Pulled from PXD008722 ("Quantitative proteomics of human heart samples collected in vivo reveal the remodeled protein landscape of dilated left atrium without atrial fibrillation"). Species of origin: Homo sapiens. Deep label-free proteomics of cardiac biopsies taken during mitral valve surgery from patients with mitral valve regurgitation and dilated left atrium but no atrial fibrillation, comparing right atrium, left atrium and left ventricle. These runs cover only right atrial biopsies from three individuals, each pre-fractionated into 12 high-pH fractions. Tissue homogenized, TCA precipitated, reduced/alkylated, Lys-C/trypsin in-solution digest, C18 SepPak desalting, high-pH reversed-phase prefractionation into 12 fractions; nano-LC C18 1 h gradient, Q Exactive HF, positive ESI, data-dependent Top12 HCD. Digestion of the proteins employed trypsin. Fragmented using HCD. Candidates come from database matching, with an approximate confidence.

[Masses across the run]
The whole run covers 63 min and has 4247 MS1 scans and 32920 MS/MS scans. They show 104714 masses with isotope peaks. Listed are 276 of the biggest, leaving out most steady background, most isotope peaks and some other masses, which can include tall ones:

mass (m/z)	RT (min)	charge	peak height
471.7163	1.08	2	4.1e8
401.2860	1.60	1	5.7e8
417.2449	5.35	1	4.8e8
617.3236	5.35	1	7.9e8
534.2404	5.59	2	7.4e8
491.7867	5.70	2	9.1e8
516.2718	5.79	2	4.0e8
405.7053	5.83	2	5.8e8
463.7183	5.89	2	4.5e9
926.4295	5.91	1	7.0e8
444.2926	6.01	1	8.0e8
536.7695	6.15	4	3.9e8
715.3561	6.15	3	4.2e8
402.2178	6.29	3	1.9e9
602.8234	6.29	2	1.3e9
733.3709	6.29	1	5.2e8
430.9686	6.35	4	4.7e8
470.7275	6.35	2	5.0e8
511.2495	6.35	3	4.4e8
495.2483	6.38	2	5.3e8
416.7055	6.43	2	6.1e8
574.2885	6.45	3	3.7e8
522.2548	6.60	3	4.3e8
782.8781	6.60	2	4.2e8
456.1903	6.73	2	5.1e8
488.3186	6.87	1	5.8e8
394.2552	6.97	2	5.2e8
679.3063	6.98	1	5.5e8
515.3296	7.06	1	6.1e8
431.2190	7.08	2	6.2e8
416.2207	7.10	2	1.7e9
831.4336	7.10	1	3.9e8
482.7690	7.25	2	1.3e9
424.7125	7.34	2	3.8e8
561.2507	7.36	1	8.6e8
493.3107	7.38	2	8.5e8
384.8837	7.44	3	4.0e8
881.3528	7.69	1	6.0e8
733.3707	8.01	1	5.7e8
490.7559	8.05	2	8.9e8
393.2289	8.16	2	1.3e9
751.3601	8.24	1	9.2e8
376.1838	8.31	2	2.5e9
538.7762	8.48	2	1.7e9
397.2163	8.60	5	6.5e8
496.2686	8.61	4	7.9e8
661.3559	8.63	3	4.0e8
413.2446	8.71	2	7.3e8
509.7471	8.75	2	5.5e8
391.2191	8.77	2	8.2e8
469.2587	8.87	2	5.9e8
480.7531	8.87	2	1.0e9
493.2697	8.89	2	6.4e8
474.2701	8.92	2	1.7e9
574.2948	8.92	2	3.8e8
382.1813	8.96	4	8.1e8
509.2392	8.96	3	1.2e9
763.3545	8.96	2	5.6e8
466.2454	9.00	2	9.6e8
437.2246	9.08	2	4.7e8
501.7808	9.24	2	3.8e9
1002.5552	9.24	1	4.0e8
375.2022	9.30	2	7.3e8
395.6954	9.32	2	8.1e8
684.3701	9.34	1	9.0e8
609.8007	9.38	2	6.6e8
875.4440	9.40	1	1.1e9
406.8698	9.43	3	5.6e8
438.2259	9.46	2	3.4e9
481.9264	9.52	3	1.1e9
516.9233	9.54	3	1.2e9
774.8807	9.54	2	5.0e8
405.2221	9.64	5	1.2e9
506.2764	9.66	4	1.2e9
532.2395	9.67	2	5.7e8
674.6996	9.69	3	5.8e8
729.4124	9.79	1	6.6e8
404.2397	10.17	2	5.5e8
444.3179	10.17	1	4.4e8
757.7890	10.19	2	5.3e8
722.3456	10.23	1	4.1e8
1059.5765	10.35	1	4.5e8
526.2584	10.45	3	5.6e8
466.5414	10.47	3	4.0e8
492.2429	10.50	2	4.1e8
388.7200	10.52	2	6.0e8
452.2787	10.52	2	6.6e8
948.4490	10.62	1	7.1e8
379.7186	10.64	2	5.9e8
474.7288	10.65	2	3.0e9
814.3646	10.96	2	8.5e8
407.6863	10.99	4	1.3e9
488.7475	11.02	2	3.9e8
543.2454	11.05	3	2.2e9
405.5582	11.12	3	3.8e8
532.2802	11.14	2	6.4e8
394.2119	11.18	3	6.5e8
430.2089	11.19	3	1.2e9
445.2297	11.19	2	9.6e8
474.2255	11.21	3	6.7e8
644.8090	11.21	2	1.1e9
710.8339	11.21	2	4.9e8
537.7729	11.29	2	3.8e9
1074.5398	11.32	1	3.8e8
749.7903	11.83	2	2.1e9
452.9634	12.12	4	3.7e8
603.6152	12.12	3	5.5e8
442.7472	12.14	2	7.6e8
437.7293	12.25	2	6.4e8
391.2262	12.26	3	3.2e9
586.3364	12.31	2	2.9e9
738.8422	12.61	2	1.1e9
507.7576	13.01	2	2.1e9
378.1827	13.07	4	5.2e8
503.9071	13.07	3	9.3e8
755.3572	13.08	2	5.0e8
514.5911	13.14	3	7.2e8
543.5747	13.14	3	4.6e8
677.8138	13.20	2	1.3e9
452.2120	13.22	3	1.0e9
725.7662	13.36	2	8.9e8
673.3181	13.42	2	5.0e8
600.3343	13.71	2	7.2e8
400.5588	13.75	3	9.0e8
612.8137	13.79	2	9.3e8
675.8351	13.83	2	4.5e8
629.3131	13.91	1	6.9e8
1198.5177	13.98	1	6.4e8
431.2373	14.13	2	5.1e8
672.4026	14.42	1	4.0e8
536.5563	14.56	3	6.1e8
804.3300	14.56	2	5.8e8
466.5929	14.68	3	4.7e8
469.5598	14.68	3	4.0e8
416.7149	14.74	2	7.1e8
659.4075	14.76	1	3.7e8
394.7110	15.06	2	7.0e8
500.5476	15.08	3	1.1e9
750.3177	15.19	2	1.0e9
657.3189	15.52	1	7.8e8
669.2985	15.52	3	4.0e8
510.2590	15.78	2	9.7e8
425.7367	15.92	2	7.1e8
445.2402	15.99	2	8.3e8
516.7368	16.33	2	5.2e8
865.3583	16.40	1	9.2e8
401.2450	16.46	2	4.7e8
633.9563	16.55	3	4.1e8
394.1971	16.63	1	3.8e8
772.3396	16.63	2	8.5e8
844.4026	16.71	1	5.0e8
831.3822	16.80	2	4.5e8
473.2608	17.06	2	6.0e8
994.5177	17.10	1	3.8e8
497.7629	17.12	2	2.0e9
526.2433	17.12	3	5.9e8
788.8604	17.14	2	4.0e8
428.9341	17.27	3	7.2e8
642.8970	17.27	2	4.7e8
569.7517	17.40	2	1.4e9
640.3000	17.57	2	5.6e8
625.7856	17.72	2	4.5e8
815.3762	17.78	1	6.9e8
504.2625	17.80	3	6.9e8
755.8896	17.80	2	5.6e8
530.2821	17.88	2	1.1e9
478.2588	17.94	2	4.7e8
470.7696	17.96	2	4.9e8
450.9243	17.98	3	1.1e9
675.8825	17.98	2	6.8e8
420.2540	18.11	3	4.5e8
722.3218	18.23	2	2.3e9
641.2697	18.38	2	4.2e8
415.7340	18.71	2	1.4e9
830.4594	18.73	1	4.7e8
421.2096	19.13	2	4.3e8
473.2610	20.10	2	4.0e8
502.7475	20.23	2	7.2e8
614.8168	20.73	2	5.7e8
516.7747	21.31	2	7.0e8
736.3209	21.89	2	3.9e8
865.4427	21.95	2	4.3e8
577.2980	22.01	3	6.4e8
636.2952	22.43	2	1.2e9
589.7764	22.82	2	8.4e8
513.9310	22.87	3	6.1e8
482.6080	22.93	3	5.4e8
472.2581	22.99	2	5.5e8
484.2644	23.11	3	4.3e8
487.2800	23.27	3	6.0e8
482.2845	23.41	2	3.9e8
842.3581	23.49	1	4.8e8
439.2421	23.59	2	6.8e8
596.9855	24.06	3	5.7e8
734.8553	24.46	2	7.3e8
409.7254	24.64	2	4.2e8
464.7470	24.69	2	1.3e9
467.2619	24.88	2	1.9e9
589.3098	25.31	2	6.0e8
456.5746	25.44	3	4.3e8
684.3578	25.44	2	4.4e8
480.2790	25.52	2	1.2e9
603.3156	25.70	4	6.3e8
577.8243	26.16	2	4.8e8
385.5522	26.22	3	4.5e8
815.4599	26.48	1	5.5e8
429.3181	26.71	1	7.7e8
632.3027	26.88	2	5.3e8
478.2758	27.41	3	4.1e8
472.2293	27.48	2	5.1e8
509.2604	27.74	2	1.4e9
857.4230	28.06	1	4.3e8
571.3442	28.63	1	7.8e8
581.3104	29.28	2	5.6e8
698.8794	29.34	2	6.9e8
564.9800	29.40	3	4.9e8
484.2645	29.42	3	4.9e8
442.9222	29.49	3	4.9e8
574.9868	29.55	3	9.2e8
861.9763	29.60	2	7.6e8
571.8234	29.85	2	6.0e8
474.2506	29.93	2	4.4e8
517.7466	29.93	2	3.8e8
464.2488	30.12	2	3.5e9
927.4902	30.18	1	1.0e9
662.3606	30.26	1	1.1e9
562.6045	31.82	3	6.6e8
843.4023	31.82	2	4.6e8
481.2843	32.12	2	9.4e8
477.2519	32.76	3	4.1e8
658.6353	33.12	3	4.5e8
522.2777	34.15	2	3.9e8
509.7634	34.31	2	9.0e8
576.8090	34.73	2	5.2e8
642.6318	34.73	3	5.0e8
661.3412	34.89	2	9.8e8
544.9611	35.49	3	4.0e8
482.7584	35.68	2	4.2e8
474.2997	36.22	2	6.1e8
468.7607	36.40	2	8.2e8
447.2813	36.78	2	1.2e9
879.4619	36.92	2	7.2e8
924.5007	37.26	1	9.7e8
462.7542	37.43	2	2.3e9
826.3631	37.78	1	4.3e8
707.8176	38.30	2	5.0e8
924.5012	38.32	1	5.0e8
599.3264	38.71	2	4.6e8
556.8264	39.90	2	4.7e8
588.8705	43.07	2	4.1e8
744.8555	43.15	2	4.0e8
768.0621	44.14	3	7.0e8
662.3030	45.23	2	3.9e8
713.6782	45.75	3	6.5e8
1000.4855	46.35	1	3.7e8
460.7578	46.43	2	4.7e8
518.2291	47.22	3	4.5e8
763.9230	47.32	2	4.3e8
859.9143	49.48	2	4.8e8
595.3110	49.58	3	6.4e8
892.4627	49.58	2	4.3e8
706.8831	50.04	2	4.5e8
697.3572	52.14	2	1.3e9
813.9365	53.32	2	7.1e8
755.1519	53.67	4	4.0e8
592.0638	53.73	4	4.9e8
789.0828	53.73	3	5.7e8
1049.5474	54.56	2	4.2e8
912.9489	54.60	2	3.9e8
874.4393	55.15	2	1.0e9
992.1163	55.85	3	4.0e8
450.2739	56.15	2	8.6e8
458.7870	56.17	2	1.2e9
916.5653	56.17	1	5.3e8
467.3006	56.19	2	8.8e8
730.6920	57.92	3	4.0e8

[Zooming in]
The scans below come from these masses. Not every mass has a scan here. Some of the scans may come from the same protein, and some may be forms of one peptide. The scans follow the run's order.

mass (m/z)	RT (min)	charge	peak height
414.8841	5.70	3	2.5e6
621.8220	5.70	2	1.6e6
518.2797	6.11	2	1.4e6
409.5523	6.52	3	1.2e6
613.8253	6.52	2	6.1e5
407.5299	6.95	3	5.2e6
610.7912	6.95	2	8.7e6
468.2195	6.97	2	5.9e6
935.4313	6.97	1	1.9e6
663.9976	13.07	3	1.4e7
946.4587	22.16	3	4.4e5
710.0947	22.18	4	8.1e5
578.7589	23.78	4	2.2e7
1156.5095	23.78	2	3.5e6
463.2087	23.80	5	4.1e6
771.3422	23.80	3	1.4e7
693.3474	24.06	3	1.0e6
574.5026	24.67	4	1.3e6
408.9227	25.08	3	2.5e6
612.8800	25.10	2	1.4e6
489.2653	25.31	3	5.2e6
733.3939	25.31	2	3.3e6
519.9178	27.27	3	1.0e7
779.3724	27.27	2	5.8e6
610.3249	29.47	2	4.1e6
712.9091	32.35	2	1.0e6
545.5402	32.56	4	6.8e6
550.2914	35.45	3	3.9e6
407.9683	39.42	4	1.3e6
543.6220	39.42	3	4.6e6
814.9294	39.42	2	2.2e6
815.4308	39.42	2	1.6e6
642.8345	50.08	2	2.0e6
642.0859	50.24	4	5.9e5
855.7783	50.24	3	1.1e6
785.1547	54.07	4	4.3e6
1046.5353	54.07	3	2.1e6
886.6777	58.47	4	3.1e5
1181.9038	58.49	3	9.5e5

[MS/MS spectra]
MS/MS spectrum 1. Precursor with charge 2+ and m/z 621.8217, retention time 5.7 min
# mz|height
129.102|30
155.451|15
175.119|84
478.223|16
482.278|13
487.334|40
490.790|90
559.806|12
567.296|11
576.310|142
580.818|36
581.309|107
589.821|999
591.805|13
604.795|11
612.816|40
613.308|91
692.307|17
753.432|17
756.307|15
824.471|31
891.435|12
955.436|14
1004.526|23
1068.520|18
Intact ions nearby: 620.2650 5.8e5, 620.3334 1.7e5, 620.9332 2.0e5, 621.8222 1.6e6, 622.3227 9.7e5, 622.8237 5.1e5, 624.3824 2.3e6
Candidate: M[Oxidation]DRAHEAKIR (confident, 99%)
Peak assignments:
175.119: y1
478.223: b8²⁺
482.278: y8-NH3²⁺
487.334: y4
490.790: y8²⁺
589.821: p-CH4SO²⁺
612.816: p-H2O²⁺
613.308: p-NH3²⁺
692.307: b6-CH4SO
753.432: y6
756.307: b6
824.471: y7
891.435: b8-CH4SO
955.436: b8
1004.526: b9-CH4SO
1068.520: b9

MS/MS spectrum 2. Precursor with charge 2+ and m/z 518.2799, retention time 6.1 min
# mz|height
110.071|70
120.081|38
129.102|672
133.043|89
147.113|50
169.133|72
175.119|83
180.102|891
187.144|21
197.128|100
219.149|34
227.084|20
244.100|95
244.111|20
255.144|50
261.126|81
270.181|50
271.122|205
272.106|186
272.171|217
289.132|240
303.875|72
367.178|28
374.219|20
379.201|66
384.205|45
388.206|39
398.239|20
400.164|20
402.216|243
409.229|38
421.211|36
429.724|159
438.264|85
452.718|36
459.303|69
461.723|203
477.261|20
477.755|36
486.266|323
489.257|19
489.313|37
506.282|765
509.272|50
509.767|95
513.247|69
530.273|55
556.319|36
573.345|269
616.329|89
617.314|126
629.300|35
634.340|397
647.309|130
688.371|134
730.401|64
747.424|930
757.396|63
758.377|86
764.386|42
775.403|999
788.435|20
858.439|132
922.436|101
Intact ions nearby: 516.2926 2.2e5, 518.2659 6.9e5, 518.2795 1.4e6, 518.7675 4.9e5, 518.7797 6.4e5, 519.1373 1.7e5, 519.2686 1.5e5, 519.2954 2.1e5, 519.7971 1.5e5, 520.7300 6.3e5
Candidate: C[Carbamidomethyl]KIQPHPR (confident, 99%)
Peak assignments:
110.071: immonium H
133.043: a1
175.119: y1
255.144: y2-NH3
271.122: b2-H2O
272.106: b2-NH3
272.171: y2
289.132: b2
374.219: y6²⁺
384.205: b3-H2O
402.216: b3
409.229: y3
438.264: y7²⁺
489.257: y4-NH3
506.282: y4
509.272: p-H2O²⁺
509.767: p-NH3²⁺
513.247: b4-NH3
530.273: b4
617.314: y5-NH3
634.340: y5
730.401: y6-NH3
747.424: y6
764.386: b6

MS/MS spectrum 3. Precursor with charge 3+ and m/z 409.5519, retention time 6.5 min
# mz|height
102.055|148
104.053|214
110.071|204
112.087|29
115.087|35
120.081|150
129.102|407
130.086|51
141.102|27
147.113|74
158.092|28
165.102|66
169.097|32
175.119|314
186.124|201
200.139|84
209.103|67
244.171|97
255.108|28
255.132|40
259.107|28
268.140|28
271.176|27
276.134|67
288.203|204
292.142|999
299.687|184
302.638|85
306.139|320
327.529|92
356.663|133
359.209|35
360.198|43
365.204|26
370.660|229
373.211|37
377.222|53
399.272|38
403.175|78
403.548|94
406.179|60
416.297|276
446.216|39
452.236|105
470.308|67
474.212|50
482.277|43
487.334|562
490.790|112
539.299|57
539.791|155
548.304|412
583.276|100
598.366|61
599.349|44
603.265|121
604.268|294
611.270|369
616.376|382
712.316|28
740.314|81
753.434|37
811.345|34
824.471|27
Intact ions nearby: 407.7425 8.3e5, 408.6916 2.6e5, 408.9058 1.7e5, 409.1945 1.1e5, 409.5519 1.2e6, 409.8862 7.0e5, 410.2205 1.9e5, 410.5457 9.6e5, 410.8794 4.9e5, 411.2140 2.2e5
Relative to scan 1, this peptide measures about 15.99 Da lighter. Shared peaks include that scan's y1, y4, y6, y7 and y8²⁺. Shifted by that mass: that scan's b6 to 740.314.
Candidate: MDRAHEAKIR (confident, 99%)
Peak assignments:
102.055: immonium E
104.053: immonium M
110.071: immonium H
112.087: immonium R-NH3
158.092: y1-NH3
175.119: y1
200.139: y3-NH3²⁺
209.103: int(AH)
244.171: y4²⁺
271.176: y2-NH3
288.203: y2
299.687: y5-H2O²⁺
306.139: b5²⁺
327.529: y8³⁺
365.204: int(RAH)
370.660: b6²⁺
377.222: y6²⁺
399.272: y3-NH3
403.175: b3
403.548: p-H2O³⁺
406.179: b7²⁺
416.297: y3
446.216: a4
470.308: y4-NH3
474.212: b4
482.277: y8-NH3²⁺
487.334: y4
490.790: y8²⁺
539.299: y9-H2O²⁺
539.791: y9-NH3²⁺
548.304: y9²⁺
583.276: a5
598.366: y5-H2O
599.349: y5-NH3
611.270: b5
616.376: y5
712.316: a6
740.314: b6
753.434: y6
811.345: b7
824.471: y7

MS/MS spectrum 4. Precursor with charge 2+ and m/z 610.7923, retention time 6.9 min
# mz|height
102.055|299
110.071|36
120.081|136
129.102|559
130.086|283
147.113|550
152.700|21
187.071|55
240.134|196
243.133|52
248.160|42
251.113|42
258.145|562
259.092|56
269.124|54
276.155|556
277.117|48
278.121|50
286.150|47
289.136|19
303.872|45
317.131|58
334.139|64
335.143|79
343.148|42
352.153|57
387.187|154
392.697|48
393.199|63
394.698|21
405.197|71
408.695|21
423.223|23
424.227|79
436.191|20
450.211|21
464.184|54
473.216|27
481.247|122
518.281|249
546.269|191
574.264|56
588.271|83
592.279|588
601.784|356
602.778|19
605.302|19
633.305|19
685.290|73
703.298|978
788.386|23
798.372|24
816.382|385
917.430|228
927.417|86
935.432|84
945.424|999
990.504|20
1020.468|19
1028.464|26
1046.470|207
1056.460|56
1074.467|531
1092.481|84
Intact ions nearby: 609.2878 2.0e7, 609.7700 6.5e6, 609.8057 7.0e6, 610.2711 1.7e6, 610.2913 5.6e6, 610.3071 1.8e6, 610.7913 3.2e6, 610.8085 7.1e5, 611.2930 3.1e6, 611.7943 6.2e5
Candidate: ERSSQDLEEK (confident, 99%)
Peak assignments:
102.055: a1
129.102: y1-H2O
130.086: y1-NH3
147.113: y1
243.133: int(LE)
258.145: y2-H2O
259.092: int(EE)
269.124: b2-NH3
276.155: y2
286.150: b2
343.148: b6-H2O²⁺
352.153: b6²⁺
387.187: y3-H2O
405.197: y3
408.695: b7²⁺
473.216: b8²⁺
518.281: y4
546.269: y9²⁺
588.271: b5
601.784: p-H2O²⁺
633.305: y5
685.290: b6-H2O
703.298: b6
788.386: a7
798.372: b7-H2O
816.382: b7
917.430: a8
927.417: b8-H2O
935.432: y8
945.424: b8
1046.470: a9
1056.460: b9-H2O
1074.467: b9

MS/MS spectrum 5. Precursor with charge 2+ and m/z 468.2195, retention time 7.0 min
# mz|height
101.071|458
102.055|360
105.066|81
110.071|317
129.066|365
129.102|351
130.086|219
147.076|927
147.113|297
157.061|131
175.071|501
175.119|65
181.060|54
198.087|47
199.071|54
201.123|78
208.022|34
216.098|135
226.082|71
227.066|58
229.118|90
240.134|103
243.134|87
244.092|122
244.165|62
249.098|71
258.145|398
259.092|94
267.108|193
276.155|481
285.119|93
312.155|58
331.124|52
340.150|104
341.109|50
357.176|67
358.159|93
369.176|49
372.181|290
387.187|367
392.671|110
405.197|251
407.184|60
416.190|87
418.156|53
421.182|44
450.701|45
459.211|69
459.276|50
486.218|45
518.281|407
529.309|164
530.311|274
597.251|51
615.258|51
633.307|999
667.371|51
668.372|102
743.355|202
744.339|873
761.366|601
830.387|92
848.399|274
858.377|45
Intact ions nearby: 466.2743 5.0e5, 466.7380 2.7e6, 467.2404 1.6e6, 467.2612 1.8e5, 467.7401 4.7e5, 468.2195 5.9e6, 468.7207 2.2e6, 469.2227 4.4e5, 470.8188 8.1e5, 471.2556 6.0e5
Compared with scan 4, the neutral mass is about 285.15 Da lighter. The peaks in common include scan 4's y1, y2, y3, y4 and y5. Moved by the same mass: that scan's b6 to 418.156 (b4 here).
Candidate: SSQDLEEK (confident, 99%)
Peak assignments:
101.071: immonium Q
102.055: immonium E
129.102: y1-H2O
130.086: y1-NH3
147.076: a2
147.113: y1
157.061: b2-H2O
175.071: b2
198.087: int(SQ-H2O)
201.123: int(DL-CO)
216.098: int(SQ)
229.118: int(DL)
243.134: int(LE)
244.092: int(QD)
258.145: y2-H2O
259.092: int(EE)
276.155: y2
285.119: b3-H2O
331.124: int(SQD)
340.150: int(DLE-H2O)
357.176: int(QDL)
358.159: int(DLE)
372.181: y6-H2O²⁺
387.187: y3-H2O
405.197: y3
416.190: y7-NH3²⁺
418.156: b4
459.211: p-H2O²⁺
486.218: int(QDLE)
518.281: y4
633.307: y5
743.355: y6-H2O
744.339: y6-NH3
761.366: y6
830.387: y7-H2O
848.399: y7

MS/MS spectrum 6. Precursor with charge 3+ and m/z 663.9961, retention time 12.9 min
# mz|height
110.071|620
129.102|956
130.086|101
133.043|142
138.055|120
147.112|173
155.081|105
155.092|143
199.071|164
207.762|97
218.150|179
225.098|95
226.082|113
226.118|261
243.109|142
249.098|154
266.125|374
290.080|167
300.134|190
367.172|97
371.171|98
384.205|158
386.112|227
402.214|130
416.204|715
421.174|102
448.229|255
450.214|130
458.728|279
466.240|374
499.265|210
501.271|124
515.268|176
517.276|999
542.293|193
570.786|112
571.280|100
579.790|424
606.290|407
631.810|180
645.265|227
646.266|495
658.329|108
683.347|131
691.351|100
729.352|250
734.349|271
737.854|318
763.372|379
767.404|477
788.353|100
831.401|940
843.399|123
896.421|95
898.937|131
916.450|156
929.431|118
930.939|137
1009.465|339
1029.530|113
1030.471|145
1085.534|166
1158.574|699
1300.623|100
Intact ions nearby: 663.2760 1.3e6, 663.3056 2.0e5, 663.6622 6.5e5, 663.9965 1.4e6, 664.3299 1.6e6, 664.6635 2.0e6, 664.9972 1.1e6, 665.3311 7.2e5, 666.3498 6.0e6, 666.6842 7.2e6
Candidate: KTTARDQDLEPGAPSM[Oxidation]GAK with an M+1 precursor (fairly confident, 85%)
Peak assignments:
129.102: y1-H2O
130.086: y1-NH3
147.112: y1
218.150: y2
226.118: int(PGA)
384.205: y9-CH4SO²⁺
416.204: y9²⁺
450.214: b8-NH3²⁺
458.728: b8²⁺
515.268: b9²⁺
542.293: y6-CH4SO
570.786: b10-H2O²⁺
571.280: b10-NH3²⁺
579.790: b10²⁺
606.290: y6
683.347: b13-H2O²⁺
734.349: y8
767.404: y9-CH4SO
831.401: y9
898.937: y18-CH4SO²⁺
916.450: b8
930.939: y18²⁺
1029.530: b9
1158.574: b10

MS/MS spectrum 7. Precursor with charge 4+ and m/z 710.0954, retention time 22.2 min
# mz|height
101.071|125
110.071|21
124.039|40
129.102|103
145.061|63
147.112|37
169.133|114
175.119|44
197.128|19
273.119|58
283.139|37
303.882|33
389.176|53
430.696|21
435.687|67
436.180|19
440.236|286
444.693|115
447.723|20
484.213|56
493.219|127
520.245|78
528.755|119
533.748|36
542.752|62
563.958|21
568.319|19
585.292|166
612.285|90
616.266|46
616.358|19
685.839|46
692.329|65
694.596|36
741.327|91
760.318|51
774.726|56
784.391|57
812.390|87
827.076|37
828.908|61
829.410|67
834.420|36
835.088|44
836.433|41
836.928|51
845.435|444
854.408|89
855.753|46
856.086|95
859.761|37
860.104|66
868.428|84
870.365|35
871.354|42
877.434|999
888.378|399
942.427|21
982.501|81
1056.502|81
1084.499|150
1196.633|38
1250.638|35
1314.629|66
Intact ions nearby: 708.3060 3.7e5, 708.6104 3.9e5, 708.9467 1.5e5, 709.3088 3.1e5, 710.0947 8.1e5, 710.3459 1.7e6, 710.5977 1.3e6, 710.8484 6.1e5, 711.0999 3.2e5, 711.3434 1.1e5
Candidate: SGQSEDRQPVPGQQM[Oxidation]TLKIEGDHGAR (fairly confident, 95%)
Peak assignments:
101.071: immonium Q
110.071: immonium H
145.061: b2
169.133: int(PV-CO)
175.119: y1
197.128: int(PV)
273.119: b3
283.139: int(PGQ)
435.687: b8-H2O²⁺
436.180: b8-NH3²⁺
440.236: y4
444.693: b8²⁺
484.213: b9-H2O²⁺
493.219: b9²⁺
533.748: b10-H2O²⁺
542.752: b10²⁺
585.292: y16³⁺
612.285: y6
741.327: y7
760.318: b7
828.908: y15²⁺
829.410: y15²⁺+i
845.435: y16-CH4SO²⁺
854.408: y8
855.753: y23³⁺
856.086: y23³⁺+i
868.428: y16-H2O²⁺
870.365: b8-H2O
871.354: b8-NH3
877.434: y16²⁺
888.378: b8
982.501: y9
1056.502: a10
1084.499: b10
1196.633: y11

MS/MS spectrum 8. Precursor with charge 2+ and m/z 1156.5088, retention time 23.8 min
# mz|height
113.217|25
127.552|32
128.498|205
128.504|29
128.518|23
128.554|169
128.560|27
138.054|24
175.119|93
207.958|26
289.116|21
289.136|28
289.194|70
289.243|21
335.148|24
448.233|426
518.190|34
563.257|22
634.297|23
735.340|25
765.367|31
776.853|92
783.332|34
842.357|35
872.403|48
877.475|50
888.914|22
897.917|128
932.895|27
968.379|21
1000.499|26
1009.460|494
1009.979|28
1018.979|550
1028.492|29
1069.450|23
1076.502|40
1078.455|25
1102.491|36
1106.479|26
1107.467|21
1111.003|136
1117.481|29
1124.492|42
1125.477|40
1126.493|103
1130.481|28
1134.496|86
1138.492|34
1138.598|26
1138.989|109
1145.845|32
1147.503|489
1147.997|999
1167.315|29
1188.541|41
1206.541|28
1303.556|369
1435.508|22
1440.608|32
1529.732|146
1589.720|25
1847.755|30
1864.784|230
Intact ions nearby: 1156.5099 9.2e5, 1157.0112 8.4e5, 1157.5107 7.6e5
Candidate: C[Carbamidomethyl]DLELETNGRDHHTADLC[Carbamidomethyl]R (confident, 99%)
Peak assignments:
175.119: y1
335.148: y2
448.233: y3
518.190: b4
563.257: y4
634.297: y5
735.340: y6
776.853: y13²⁺
872.403: y7
888.914: y15-H2O²⁺
897.917: y15²⁺
932.895: b16²⁺
1009.460: y8
1009.979: y17-H2O²⁺
1018.979: y17²⁺
1069.450: b18²⁺
1076.502: y18²⁺
1106.479: y9-H2O
1107.467: y9-NH3
1124.492: y9
1147.503: p-H2O²⁺
1147.997: p-NH3²⁺
1303.556: b11
1440.608: b12
1847.755: b16-NH3
1864.784: b16

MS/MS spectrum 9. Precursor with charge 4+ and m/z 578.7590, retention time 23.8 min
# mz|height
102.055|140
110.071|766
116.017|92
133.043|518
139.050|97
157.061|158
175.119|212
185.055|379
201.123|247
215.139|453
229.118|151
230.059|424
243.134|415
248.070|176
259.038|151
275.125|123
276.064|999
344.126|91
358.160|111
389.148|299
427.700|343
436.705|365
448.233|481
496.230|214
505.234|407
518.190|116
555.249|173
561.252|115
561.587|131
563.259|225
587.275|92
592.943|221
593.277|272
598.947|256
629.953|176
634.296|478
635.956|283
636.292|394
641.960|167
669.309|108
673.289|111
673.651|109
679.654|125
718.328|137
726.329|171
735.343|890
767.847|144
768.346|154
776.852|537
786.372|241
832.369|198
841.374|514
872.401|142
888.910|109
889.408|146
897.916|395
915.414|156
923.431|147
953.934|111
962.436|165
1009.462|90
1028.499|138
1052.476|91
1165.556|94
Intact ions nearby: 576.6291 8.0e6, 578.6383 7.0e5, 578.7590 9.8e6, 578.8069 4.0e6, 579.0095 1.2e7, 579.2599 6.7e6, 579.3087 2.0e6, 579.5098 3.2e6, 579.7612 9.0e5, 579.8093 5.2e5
The same neutral mass as scan 8, at another charge and at about the same time. Shared peaks include scan 8's y3, y4, y5, y6, y7, y8, y13²⁺ and y15²⁺.
Candidate: C[Carbamidomethyl]DLELETNGRDHHTADLC[Carbamidomethyl]R (confident, 99%)
Peak assignments:
102.055: immonium E
110.071: immonium H
133.043: a1
175.119: y1
201.123: int(DL-CO)
215.139: int(LE-CO)
229.118: int(DL)
243.134: int(LE)
248.070: a2
275.125: int(HH)
276.064: b2
358.160: int(DLE)
389.148: b3
427.700: y7-H2O²⁺
436.705: y7²⁺
448.233: y3
496.230: y8-H2O²⁺
505.234: y8²⁺
518.190: b4
561.252: y14³⁺
561.587: y14³⁺+i
563.259: y4
598.947: y15³⁺
634.296: y5
641.960: y16³⁺
669.309: y11²⁺
679.654: y17³⁺
726.329: y12²⁺
735.343: y6
767.847: y13-H2O²⁺
768.346: y13-NH3²⁺
776.852: y13²⁺
832.369: y14-H2O²⁺
841.374: y14²⁺
872.401: y7
888.910: y15-H2O²⁺
889.408: y15-NH3²⁺
897.916: y15²⁺
962.436: y16²⁺
1009.462: y8

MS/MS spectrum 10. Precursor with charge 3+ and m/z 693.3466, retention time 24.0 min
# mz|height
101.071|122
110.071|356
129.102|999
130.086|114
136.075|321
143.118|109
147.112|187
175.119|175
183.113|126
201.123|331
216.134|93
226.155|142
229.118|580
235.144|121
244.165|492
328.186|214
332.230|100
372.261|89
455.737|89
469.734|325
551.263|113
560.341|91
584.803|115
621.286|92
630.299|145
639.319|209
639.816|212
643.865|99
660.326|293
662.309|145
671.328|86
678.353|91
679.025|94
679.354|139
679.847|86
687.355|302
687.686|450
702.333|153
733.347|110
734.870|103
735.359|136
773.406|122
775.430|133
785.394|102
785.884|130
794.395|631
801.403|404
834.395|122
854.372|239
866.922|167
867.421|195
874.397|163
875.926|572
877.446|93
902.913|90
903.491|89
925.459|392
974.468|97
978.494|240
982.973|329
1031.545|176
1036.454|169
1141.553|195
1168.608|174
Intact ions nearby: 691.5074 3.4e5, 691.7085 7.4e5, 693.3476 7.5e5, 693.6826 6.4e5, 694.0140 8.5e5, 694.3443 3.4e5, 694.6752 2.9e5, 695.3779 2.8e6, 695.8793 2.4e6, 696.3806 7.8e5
Candidate: LDVYTQW[Trp->Kynurenin]HQQSQSTKPK (fairly confident, 90%)
Peak assignments:
101.071: immonium Q
110.071: immonium H
129.102: y1-H2O
130.086: y1-NH3
136.075: immonium Y
147.112: y1
201.123: a2
226.155: y2-H2O
229.118: b2
244.165: y2
328.186: b3
372.261: y3
560.341: y5
584.803: y10²⁺
671.328: y11-NH3²⁺
679.847: y11²⁺
734.870: y12-H2O²⁺
735.359: y12-NH3²⁺
775.430: y7
785.394: y13-H2O²⁺
785.884: y13-NH3²⁺
794.395: y13²⁺
866.922: y14-H2O²⁺
867.421: y14-NH3²⁺
875.926: y14²⁺
903.491: y8
925.459: y15²⁺
974.468: y16-NH3²⁺
982.973: y16²⁺
1031.545: y9
1168.608: y10

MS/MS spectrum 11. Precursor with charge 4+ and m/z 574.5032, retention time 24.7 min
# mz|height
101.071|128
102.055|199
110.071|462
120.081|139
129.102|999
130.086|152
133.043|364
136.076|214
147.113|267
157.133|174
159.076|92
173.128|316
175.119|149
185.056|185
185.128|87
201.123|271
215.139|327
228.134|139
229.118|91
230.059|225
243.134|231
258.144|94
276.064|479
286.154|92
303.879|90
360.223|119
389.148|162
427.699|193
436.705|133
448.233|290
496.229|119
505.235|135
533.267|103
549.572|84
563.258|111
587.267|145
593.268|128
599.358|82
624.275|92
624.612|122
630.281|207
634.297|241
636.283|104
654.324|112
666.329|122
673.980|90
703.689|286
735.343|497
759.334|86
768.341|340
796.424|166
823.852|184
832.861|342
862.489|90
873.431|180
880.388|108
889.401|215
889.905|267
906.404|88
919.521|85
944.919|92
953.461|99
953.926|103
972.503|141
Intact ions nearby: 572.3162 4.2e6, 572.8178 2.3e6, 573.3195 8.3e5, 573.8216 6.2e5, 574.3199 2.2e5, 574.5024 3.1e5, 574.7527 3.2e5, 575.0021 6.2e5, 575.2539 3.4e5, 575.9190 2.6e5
Against scan 8, this peptide measures about 17.02 Da lighter. Shared peaks include that scan's y1, y3, y4, y5 and y6. Moved by the same mass, divided by the ion's charge: scan 8's y13²⁺ to 768.341, y15²⁺ to 889.401.
Candidate: C[Carbamidomethyl]DLELETN[Ammonia-loss]GRDHHTADLC[Carbamidomethyl]R (leaning, 70%)
Peak assignments:
102.055: immonium E
110.071: immonium H
133.043: a1
175.119: y1
201.123: int(DL-CO)
215.139: int(LE-CO)
229.118: int(DL)
243.134: int(LE)
276.064: b2
389.148: b3
427.699: y7-H2O²⁺
436.705: y7²⁺
448.233: y3
496.229: y8-H2O²⁺
505.235: y8²⁺
563.258: y4
593.268: y15³⁺
634.297: y5
636.283: y16³⁺
673.980: y17³⁺
735.343: y6
759.334: y13-H2O²⁺
768.341: y13²⁺
823.852: y14-H2O²⁺
832.861: y14²⁺
889.401: y15²⁺
889.905: y15²⁺+i
944.919: y16-H2O²⁺
953.926: y16²⁺

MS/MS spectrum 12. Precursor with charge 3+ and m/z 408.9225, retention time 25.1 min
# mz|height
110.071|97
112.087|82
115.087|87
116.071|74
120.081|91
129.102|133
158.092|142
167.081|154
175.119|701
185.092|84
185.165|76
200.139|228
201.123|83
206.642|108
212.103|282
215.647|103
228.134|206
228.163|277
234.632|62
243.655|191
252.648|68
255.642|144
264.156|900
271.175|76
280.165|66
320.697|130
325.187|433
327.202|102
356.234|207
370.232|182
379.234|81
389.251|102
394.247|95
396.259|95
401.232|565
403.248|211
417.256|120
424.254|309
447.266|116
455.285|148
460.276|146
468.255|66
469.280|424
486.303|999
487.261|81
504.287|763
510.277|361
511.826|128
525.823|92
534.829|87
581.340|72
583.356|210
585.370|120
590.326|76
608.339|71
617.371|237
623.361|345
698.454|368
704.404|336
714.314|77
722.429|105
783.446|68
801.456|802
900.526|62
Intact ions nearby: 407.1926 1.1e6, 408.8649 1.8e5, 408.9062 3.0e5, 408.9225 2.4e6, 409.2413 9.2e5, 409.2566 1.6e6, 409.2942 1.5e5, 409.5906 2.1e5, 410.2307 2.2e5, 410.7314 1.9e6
Candidate: RVRDIVPTLR (confident, 99%)
Peak assignments:
112.087: immonium R-NH3
120.081: b2-NH3²⁺
158.092: y1-NH3
175.119: y1
206.642: b3²⁺
243.655: y4²⁺
255.642: b4-NH3²⁺
264.156: b4²⁺
271.175: y2-NH3
320.697: b5²⁺
370.232: b6²⁺
389.251: y3
403.248: p-NH3³⁺
460.276: b8-H2O²⁺
469.280: b8²⁺
486.303: y4
510.277: b4-NH3
525.823: b9²⁺
534.829: y9²⁺
585.370: y5
623.361: b5-NH3
698.454: y6
722.429: b6-NH3

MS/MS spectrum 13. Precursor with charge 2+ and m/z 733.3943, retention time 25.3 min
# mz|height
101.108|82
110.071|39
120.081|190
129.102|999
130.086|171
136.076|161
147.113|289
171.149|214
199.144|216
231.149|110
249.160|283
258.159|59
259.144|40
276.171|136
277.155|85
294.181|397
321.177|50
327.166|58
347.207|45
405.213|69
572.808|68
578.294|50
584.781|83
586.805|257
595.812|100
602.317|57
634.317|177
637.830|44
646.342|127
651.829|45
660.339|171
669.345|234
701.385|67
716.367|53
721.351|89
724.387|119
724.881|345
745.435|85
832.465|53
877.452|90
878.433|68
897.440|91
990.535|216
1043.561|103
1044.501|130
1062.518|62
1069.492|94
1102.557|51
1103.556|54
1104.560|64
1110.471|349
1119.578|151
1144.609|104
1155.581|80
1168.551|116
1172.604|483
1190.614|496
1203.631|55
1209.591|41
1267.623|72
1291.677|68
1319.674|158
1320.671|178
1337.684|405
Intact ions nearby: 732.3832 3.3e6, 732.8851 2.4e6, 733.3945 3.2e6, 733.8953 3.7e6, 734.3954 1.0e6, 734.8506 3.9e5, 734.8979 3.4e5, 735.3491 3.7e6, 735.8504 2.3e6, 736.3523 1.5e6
Candidate: KFAELRSPNEFK (confident, 99%)
Peak assignments:
101.108: a1
120.081: immonium F
129.102: y1-H2O
130.086: y1-NH3
147.113: y1
258.159: b2-H2O
259.144: b2-NH3
276.171: b2
277.155: y2-NH3
294.181: y2
347.207: b3
405.213: y3-H2O
578.294: b10-NH3²⁺
586.805: b10²⁺
595.812: y10²⁺
634.317: y5
651.829: b11-NH3²⁺
660.339: b11²⁺
669.345: y11²⁺
721.351: y6
724.387: p-H2O²⁺
724.881: p-NH3²⁺
745.435: b6
832.465: b7
877.452: y7
990.535: y8
1043.561: b9
1102.557: y9-NH3
1103.556: y9-NH3+i
1104.560: y9-NH3+2i
1119.578: y9
1144.609: a10
1155.581: b10-NH3
1172.604: b10
1190.614: y10
1291.677: a11
1319.674: b11
1320.671: b11+i
1337.684: y11

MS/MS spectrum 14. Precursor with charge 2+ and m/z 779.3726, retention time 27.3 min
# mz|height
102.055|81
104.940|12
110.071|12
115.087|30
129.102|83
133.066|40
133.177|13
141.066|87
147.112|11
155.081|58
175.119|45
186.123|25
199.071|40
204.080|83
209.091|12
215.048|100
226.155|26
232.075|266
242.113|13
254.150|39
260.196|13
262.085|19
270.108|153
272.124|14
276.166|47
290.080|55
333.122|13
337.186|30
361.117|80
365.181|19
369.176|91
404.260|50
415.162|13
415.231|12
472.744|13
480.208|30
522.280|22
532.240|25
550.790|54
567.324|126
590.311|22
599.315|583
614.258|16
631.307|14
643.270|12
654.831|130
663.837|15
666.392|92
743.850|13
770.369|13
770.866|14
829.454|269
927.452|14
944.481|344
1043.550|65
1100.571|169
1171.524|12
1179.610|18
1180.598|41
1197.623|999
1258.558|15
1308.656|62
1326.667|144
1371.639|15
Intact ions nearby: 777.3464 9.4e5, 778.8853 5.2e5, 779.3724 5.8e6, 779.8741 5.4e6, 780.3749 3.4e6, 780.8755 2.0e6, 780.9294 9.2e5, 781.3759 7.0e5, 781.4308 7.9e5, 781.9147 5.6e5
Candidate: AC[Carbamidomethyl]EPGVDYVYKTR (confident, 99%)
Peak assignments:
102.055: immonium E
155.081: int(PG)
175.119: y1
204.080: a2
232.075: b2
254.150: int(PGV)
262.085: int(C[Carbamidomethyl]E-CO)
272.124: int(GVD)
276.166: y2
290.080: int(C[Carbamidomethyl]E)
333.122: a3
361.117: b3
369.176: int(PGVD)
404.260: y3
415.231: y6²⁺
472.744: y7²⁺
522.280: y8²⁺
532.240: int(PGVDY)
550.790: y9²⁺
567.324: y4
590.311: y10-H2O²⁺
599.315: y10²⁺
614.258: b6
631.307: int(PGVDYV)
654.831: y11-H2O²⁺
663.837: y11²⁺
666.392: y5
743.850: y12²⁺
770.369: p-H2O²⁺
770.866: p-H2O²⁺+i
829.454: y6
927.452: y7-NH3
944.481: y7
1043.550: y8
1100.571: y9
1179.610: y10-H2O
1180.598: y10-NH3
1197.623: y10
1308.656: y11-H2O
1326.667: y11

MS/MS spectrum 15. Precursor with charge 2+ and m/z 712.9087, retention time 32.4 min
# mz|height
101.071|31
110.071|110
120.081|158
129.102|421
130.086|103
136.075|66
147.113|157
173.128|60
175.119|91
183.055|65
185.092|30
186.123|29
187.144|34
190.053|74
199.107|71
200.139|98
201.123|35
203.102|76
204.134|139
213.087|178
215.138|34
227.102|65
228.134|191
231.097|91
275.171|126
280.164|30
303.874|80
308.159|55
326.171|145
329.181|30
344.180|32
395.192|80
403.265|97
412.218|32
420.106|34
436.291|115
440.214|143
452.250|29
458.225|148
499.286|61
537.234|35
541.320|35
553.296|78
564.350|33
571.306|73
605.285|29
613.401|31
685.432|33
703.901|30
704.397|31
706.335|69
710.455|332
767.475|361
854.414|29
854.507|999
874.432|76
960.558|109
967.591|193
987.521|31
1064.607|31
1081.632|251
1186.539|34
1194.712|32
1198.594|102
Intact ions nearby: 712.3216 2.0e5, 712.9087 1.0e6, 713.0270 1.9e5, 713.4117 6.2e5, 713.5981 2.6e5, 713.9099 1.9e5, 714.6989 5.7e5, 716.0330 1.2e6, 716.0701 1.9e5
Candidate: ETLNISGPPLKAGK (confident, 99%)
Peak assignments:
129.102: y1-H2O
130.086: y1-NH3
147.113: y1
173.128: int(IS-CO)
186.123: y2-H2O
187.144: int(TL-CO)
200.139: int(KA)
201.123: int(IS)
203.102: a2
204.134: y2
213.087: b2-H2O
215.138: int(TL)
228.134: int(LN)
231.097: b2
275.171: y3
326.171: b3-H2O
329.181: int(TLN)
344.180: b3
403.265: y4
436.291: int(PPLK)
440.214: b4-H2O
458.225: b4
541.320: y11²⁺
553.296: b5-H2O
564.350: int(PPLKAG)
571.306: b5
613.401: y6
703.901: p-H2O²⁺
704.397: p-NH3²⁺
710.455: y7
767.475: y8
854.507: y9
967.591: y10
1064.607: y11-NH3
1081.632: y11
1194.712: y12

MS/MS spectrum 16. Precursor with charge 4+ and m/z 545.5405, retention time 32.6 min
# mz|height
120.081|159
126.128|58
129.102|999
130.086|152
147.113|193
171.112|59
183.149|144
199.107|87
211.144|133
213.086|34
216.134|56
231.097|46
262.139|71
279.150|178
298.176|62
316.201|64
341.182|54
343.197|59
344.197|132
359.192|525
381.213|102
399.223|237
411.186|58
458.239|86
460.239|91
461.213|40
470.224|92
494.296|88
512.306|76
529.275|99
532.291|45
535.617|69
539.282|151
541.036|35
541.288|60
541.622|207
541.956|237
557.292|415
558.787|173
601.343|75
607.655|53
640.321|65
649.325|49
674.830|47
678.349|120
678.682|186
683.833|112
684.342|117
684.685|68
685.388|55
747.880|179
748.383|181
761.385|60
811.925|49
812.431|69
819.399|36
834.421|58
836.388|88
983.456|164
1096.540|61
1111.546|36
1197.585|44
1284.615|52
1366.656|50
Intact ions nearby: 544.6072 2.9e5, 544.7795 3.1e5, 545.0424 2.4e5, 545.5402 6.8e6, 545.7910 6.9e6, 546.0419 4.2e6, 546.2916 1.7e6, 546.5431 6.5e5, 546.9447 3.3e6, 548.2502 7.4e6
Candidate: no reliable match

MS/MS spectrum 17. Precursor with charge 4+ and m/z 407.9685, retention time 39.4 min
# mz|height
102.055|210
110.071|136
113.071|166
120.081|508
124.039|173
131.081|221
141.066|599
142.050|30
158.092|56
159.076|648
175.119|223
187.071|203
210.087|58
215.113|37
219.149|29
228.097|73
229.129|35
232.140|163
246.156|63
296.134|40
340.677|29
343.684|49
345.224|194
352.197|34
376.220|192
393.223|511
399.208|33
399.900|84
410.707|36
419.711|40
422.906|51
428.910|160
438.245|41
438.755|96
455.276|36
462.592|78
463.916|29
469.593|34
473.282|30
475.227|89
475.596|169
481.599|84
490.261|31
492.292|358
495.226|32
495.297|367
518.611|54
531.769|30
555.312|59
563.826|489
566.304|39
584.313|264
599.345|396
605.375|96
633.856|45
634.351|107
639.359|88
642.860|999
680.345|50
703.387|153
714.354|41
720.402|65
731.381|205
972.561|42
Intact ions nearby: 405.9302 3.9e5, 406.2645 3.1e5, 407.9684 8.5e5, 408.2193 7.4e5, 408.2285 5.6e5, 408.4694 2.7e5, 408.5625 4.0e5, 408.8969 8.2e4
Candidate: GEGTSAHLRDIFLGR (confident, 99%)
Peak assignments:
102.055: immonium E
110.071: immonium H
120.081: immonium F
158.092: y1-NH3
159.076: a2
175.119: y1
187.071: b2
215.113: y2-NH3
232.140: y2
296.134: int(SAH)
345.224: y3
376.220: y9³⁺
399.900: y10³⁺
428.910: y11³⁺
438.755: y7²⁺
462.592: y12³⁺
481.599: y13³⁺
492.292: y4
495.297: y8²⁺
555.312: y9-NH3²⁺
563.826: y9²⁺
599.345: y10²⁺
605.375: y5
633.856: y11-H2O²⁺
634.351: y11-NH3²⁺
642.860: y11²⁺
720.402: y6
972.561: y8-NH3
Likely also present: ERIGQFVFAR [z=3] - y2 246.156, y3 393.223, b5 584.313, y5 639.359, b6 731.381

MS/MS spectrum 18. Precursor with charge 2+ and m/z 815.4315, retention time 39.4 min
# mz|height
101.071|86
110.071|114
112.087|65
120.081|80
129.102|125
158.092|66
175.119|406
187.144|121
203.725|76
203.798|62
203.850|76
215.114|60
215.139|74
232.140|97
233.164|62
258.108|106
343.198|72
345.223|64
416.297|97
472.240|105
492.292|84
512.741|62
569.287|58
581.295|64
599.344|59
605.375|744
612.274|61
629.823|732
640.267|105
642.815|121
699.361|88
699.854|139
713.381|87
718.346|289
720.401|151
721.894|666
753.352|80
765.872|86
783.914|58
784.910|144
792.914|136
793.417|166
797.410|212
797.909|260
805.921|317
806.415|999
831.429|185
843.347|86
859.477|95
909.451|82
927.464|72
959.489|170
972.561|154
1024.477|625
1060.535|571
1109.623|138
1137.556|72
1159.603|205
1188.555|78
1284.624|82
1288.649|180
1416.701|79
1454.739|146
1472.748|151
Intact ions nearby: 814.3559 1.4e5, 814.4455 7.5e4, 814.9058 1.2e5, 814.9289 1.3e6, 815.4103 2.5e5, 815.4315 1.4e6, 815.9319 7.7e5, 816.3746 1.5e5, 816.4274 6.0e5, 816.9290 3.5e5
Candidate: GEGTSAHLRDIFLGR with an M+1 precursor (confident, 99%)
Peak assignments:
110.071: immonium H
112.087: immonium R-NH3
120.081: immonium F
158.092: y1-NH3
175.119: y1
215.114: y2-NH3
232.140: y2
345.223: y3
492.292: y4
512.741: b10²⁺
569.287: b11²⁺
599.344: y10²⁺
605.375: y5
612.274: a7
640.267: b7
642.815: b12²⁺
699.361: b13²⁺
713.381: y13-NH3²⁺
720.401: y6
721.894: y13²⁺
753.352: b8
805.921: p-H2O²⁺
806.415: p-NH3²⁺
859.477: y7-NH3
909.451: b9
972.561: y8-NH3
1024.477: b10
1109.623: y9-NH3
1137.556: b11
1284.624: b12
1454.739: b14

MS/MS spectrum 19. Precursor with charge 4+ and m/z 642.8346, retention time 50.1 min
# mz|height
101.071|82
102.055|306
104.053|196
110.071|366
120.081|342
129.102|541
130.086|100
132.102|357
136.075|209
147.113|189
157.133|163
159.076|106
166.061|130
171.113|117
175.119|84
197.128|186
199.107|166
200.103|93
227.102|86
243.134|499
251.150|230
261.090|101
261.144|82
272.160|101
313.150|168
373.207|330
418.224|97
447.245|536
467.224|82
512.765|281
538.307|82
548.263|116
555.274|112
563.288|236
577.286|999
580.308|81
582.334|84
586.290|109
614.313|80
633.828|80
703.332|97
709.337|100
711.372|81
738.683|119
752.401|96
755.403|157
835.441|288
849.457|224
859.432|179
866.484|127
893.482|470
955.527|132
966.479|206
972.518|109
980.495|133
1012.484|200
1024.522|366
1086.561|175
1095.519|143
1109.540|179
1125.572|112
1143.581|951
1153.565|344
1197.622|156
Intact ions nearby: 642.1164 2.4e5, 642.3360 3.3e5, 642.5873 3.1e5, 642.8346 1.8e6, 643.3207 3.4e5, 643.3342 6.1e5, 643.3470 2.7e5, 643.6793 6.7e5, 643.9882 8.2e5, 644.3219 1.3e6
Candidate: IHSEIVKQ[Deamidated]SVFKDFYELEPEK with an M+2 precursor (tentative, 50%); else IHSEIVKQSVFKDFYELEPEK with an M+3 precursor (doubtful, 5%)
Peak assignments, taking the likeliest candidate:
102.055: immonium E
110.071: immonium H
120.081: immonium F
129.102: y1-H2O
130.086: y1-NH3
136.075: immonium Y
147.113: y1
251.150: b2
373.207: y3
467.224: b4
580.308: b5
1024.522: b17-NH3²⁺

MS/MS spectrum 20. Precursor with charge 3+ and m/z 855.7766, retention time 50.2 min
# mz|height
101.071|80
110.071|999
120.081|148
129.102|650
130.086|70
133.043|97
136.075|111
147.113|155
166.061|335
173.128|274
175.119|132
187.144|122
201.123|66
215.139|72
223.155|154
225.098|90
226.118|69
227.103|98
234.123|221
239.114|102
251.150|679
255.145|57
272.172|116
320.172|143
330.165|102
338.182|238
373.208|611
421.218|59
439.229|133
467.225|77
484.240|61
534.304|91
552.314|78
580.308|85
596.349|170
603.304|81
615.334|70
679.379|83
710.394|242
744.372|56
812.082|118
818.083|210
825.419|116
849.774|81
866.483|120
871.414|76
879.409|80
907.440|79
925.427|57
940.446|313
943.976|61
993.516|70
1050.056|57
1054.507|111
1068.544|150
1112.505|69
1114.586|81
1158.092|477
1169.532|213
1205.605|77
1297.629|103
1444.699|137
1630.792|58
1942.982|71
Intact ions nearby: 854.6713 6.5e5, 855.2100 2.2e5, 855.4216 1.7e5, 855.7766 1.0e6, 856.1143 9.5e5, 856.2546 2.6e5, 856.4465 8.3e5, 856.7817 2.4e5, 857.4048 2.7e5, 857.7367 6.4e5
Candidate: IHSEIVKQSVFKDFYELEPEK (confident, 99%)
Peak assignments:
101.071: immonium Q
110.071: immonium H
120.081: immonium F
129.102: y1-H2O
130.086: y1-NH3
136.075: immonium Y
147.113: y1
223.155: a2
225.098: int(HS)
227.103: int(EP)
251.150: b2
320.172: b3-H2O
330.165: int(SEI)
338.182: b3
373.208: y3
439.229: a4
467.225: b4
484.240: y4-H2O
552.314: b10-H2O²⁺
580.308: b5
615.334: y5
679.379: b6
744.372: y6
818.083: y20³⁺
849.774: p-H2O³⁺
871.414: y14-NH3²⁺
907.440: y7
943.976: y15²⁺
993.516: y16²⁺
1050.056: y17²⁺
1054.507: y8
1114.586: y18²⁺
1158.092: y19²⁺
1169.532: y9
1297.629: y10
1444.699: y11
1630.792: y13

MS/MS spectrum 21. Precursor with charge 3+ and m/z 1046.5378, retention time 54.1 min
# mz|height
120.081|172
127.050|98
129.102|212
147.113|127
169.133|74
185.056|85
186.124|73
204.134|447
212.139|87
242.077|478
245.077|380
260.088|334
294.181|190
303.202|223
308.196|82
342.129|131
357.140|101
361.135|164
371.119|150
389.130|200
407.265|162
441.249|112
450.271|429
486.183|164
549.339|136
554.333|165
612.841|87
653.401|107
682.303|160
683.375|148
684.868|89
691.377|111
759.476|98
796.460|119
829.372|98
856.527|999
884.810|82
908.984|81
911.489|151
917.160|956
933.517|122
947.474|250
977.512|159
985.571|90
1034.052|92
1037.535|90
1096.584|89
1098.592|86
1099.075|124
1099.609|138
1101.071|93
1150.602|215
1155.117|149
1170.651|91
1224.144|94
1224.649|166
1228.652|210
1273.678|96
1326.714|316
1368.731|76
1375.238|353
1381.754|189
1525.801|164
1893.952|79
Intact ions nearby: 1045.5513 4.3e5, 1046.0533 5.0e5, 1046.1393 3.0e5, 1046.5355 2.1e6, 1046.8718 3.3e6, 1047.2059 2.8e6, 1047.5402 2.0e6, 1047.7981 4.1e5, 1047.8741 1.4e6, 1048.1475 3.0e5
Candidate: GSDEPPVFLEIHYKGSPNANEPPLVFVGK (confident, 99%)
Peak assignments:
120.081: immonium F
127.050: b2-H2O
129.102: y1-H2O
147.113: y1
186.124: y2-H2O
204.134: y2
242.077: b3-H2O
245.077: int(DE)
260.088: b3
294.181: int(PPV)
303.202: y3
308.196: int(PPL)
342.129: int(DEP)
361.135: a4
371.119: b4-H2O
389.130: b4
407.265: int(PPLV)
441.249: int(PPVF)
450.271: y4
486.183: b5
549.339: y5
554.333: int(PPVFL)
653.401: int(PPLVFV)
682.303: b7
683.375: int(PPVFLE)
691.377: y13²⁺
759.476: y7
829.372: b8
856.527: y8
908.984: y17²⁺
977.512: y18²⁺
985.571: y9
1034.052: y19²⁺
1099.609: y10
1155.117: y21²⁺
1170.651: y11
1228.652: y22²⁺
1326.714: y24²⁺
1375.238: y25²⁺
1381.754: y13
1525.801: y15

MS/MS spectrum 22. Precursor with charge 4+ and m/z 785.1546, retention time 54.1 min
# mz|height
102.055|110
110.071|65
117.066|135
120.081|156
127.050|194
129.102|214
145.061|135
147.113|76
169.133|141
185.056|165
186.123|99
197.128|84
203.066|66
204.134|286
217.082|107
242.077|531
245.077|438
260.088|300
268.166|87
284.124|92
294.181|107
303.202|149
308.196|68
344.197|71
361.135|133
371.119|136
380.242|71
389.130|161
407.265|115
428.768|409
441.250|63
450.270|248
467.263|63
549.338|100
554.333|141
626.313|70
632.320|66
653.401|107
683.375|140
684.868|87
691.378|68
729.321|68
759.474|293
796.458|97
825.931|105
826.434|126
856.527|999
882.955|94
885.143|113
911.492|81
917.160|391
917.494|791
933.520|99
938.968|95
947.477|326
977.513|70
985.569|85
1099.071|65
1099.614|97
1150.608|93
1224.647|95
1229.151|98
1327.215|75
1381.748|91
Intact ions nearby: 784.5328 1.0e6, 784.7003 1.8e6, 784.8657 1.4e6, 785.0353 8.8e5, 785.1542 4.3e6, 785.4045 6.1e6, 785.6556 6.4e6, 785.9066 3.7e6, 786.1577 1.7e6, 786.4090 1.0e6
Same neutral mass as scan 21, at another charge and at about the same time. The peaks in common include that scan's y5, y7, y8, y9, y10, y13, y13²⁺ and y18²⁺.
Candidate: GSDEPPVFLEIHYKGSPNANEPPLVFVGK (confident, 99%)
Peak assignments:
102.055: immonium E
110.071: immonium H
117.066: a2
120.081: immonium F
127.050: b2-H2O
129.102: y1-H2O
145.061: b2
147.113: y1
169.133: int(PV-CO)
185.056: int(SD-H2O)
186.123: y2-H2O
197.128: int(PV)
203.066: int(SD)
204.134: y2
217.082: int(DE-CO)
242.077: b3-H2O
245.077: int(DE)
260.088: b3
294.181: int(PPV)
303.202: y3
308.196: int(PPL)
344.197: int(PVF)
361.135: a4
371.119: b4-H2O
380.242: y7²⁺
389.130: b4
407.265: int(PPLV)
428.768: y8²⁺
441.250: int(PPVF)
450.270: y4
549.338: y5
554.333: int(PPVFL)
653.401: int(PPLVFV)
683.375: int(PPVFLE)
691.378: y13²⁺
759.474: y7
856.527: y8
917.160: y25³⁺
917.494: y25³⁺+i
977.513: y18²⁺
985.569: y9
1099.614: y10
1381.748: y13

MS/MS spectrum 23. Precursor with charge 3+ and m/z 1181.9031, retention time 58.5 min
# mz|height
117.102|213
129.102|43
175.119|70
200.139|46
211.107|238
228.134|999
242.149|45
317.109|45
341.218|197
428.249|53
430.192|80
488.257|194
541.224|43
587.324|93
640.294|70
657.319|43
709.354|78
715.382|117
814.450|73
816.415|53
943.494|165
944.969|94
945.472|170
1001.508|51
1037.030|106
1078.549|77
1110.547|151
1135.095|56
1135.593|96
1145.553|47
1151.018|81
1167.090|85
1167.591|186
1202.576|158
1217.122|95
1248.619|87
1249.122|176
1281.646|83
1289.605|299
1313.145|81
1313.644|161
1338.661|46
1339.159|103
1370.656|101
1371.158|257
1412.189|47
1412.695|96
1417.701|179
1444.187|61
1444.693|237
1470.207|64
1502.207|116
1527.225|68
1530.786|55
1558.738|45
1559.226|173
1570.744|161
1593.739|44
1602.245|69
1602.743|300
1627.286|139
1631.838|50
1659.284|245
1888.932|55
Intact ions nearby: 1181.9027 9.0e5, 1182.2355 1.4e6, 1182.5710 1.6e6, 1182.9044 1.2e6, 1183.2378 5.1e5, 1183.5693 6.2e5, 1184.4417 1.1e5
Candidate: VQLSNDFDEYIM[Oxidation]AIEQTIKSGSDEVQVGQQR (confident, 99%)
Peak assignments:
175.119: y1
200.139: a2
211.107: b2-NH3
228.134: b2
242.149: int(QL)
317.109: int(SND)
341.218: b3
428.249: b4
430.192: int(LSND)
488.257: y4
587.324: y5
640.294: b6-NH3
657.319: b6
709.354: y13²⁺
715.382: y6
814.450: y7
816.415: y15²⁺
943.494: y8
944.969: y17²⁺
945.472: y17²⁺+i
1001.508: y18²⁺
1037.030: y19²⁺
1078.549: y20-CH4SO²⁺
1110.547: y20²⁺
1135.095: y21-CH4SO²⁺
1135.593: y21-CH4SO²⁺+i
1145.553: y10
1167.090: y21²⁺
1167.591: y21²⁺+i
1202.576: y11
1248.619: y22²⁺
1249.122: y22²⁺+i
1289.605: y12
1313.145: y23²⁺
1313.644: y23²⁺+i
1338.661: y24-CH4SO²⁺
1339.159: y24-CH4SO²⁺+i
1370.656: y24²⁺
1371.158: y24²⁺+i
1412.189: y25-CH4SO²⁺
1412.695: y25-CH4SO²⁺+i
1417.701: y13
1444.187: y25²⁺
1530.786: y14
1558.738: y27²⁺
1593.739: y28-NH3²⁺
1602.245: y28²⁺
1631.838: y15
1888.932: y17

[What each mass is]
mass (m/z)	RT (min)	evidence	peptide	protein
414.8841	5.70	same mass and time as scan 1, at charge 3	M[Oxidation]DRAHEAKIR	C3
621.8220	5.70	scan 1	M[Oxidation]DRAHEAKIR	C3
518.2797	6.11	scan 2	C[Carbamidomethyl]KIQPHPR	EPRS1
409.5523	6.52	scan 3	MDRAHEAKIR	C3
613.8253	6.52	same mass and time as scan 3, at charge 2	MDRAHEAKIR	C3
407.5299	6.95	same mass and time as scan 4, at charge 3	ERSSQDLEEK	OGDHL
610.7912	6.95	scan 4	ERSSQDLEEK	OGDHL
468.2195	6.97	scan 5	SSQDLEEK	OGDHL
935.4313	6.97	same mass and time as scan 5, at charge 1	SSQDLEEK	OGDHL
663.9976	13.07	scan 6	KTTARDQDLEPGAPSM[Oxidation]GAK with an M+1 precursor	EPRS1
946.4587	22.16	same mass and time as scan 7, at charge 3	SGQSEDRQPVPGQQM[Oxidation]TLKIEGDHGAR	C3
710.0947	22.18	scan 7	SGQSEDRQPVPGQQM[Oxidation]TLKIEGDHGAR	C3
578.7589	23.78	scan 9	C[Carbamidomethyl]DLELETNGRDHHTADLC[Carbamidomethyl]R	TGM2
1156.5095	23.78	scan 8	C[Carbamidomethyl]DLELETNGRDHHTADLC[Carbamidomethyl]R	TGM2
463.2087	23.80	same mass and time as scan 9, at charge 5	C[Carbamidomethyl]DLELETNGRDHHTADLC[Carbamidomethyl]R	TGM2
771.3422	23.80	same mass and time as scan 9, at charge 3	C[Carbamidomethyl]DLELETNGRDHHTADLC[Carbamidomethyl]R	TGM2
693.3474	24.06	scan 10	LDVYTQW[Trp->Kynurenin]HQQSQSTKPK	PALLD
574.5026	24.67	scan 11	C[Carbamidomethyl]DLELETN[Ammonia-loss]GRDHHTADLC[Carbamidomethyl]R (uncertain)	TGM2, if the peptide is right
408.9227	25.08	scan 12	RVRDIVPTLR	ILVBL
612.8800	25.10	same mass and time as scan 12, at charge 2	RVRDIVPTLR	ILVBL
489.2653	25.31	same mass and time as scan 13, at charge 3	KFAELRSPNEFK	CNDP2
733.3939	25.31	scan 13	KFAELRSPNEFK	CNDP2
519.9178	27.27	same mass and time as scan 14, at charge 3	AC[Carbamidomethyl]EPGVDYVYKTR	C3
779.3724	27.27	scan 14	AC[Carbamidomethyl]EPGVDYVYKTR	C3
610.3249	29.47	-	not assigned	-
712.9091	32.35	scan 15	ETLNISGPPLKAGK	LAP3
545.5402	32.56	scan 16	not assigned	-
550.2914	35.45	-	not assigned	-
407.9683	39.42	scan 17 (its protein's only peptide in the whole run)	GEGTSAHLRDIFLGR	BST1 (rests on one peptide)
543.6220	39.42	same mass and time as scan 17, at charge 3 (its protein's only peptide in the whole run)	GEGTSAHLRDIFLGR	BST1 (rests on one peptide)
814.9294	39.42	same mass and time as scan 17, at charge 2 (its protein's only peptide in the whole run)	GEGTSAHLRDIFLGR	BST1 (rests on one peptide)
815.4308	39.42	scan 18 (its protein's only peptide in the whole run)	GEGTSAHLRDIFLGR with an M+1 precursor	BST1 (rests on one peptide)
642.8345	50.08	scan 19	IHSEIVKQ[Deamidated]SVFKDFYELEPEK with an M+2 precursor (uncertain)	PYGB, if the peptide is right
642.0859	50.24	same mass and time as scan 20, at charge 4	IHSEIVKQSVFKDFYELEPEK	PYGB
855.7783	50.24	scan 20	IHSEIVKQSVFKDFYELEPEK	PYGB
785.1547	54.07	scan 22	GSDEPPVFLEIHYKGSPNANEPPLVFVGK	LAP3
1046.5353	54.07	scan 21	GSDEPPVFLEIHYKGSPNANEPPLVFVGK	LAP3
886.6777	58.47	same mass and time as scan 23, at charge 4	VQLSNDFDEYIM[Oxidation]AIEQTIKSGSDEVQVGQQR	C3
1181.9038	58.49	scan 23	VQLSNDFDEYIM[Oxidation]AIEQTIKSGSDEVQVGQQR	C3

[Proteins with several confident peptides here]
- Scans 1, 3, 7, 14 and 23: 4 peptides of Complement C3 (C3, P01024). These scans cover residues 479-488, 567-592, 1536-1548 and 1552-1582 of its 1663 residues.
- Scans 2 and 6: 2 peptides of Bifunctional glutamate/proline--tRNA ligase (EPRS1, P07814). These scans cover residues 359-366 and 1459-1477 of its 1512 residues.
- Scans 4 and 5: 2 peptides of 2-oxoglutarate dehydrogenase-like, mitochondrial (OGDHL, Q9ULD0). These scans cover residues 901-910 of its 1010 residues.
- Scans 15, 21 and 22: 2 peptides of Cytosol aminopeptidase (LAP3, P28838). These scans cover residues 69-82 and 254-282 of its 519 residues.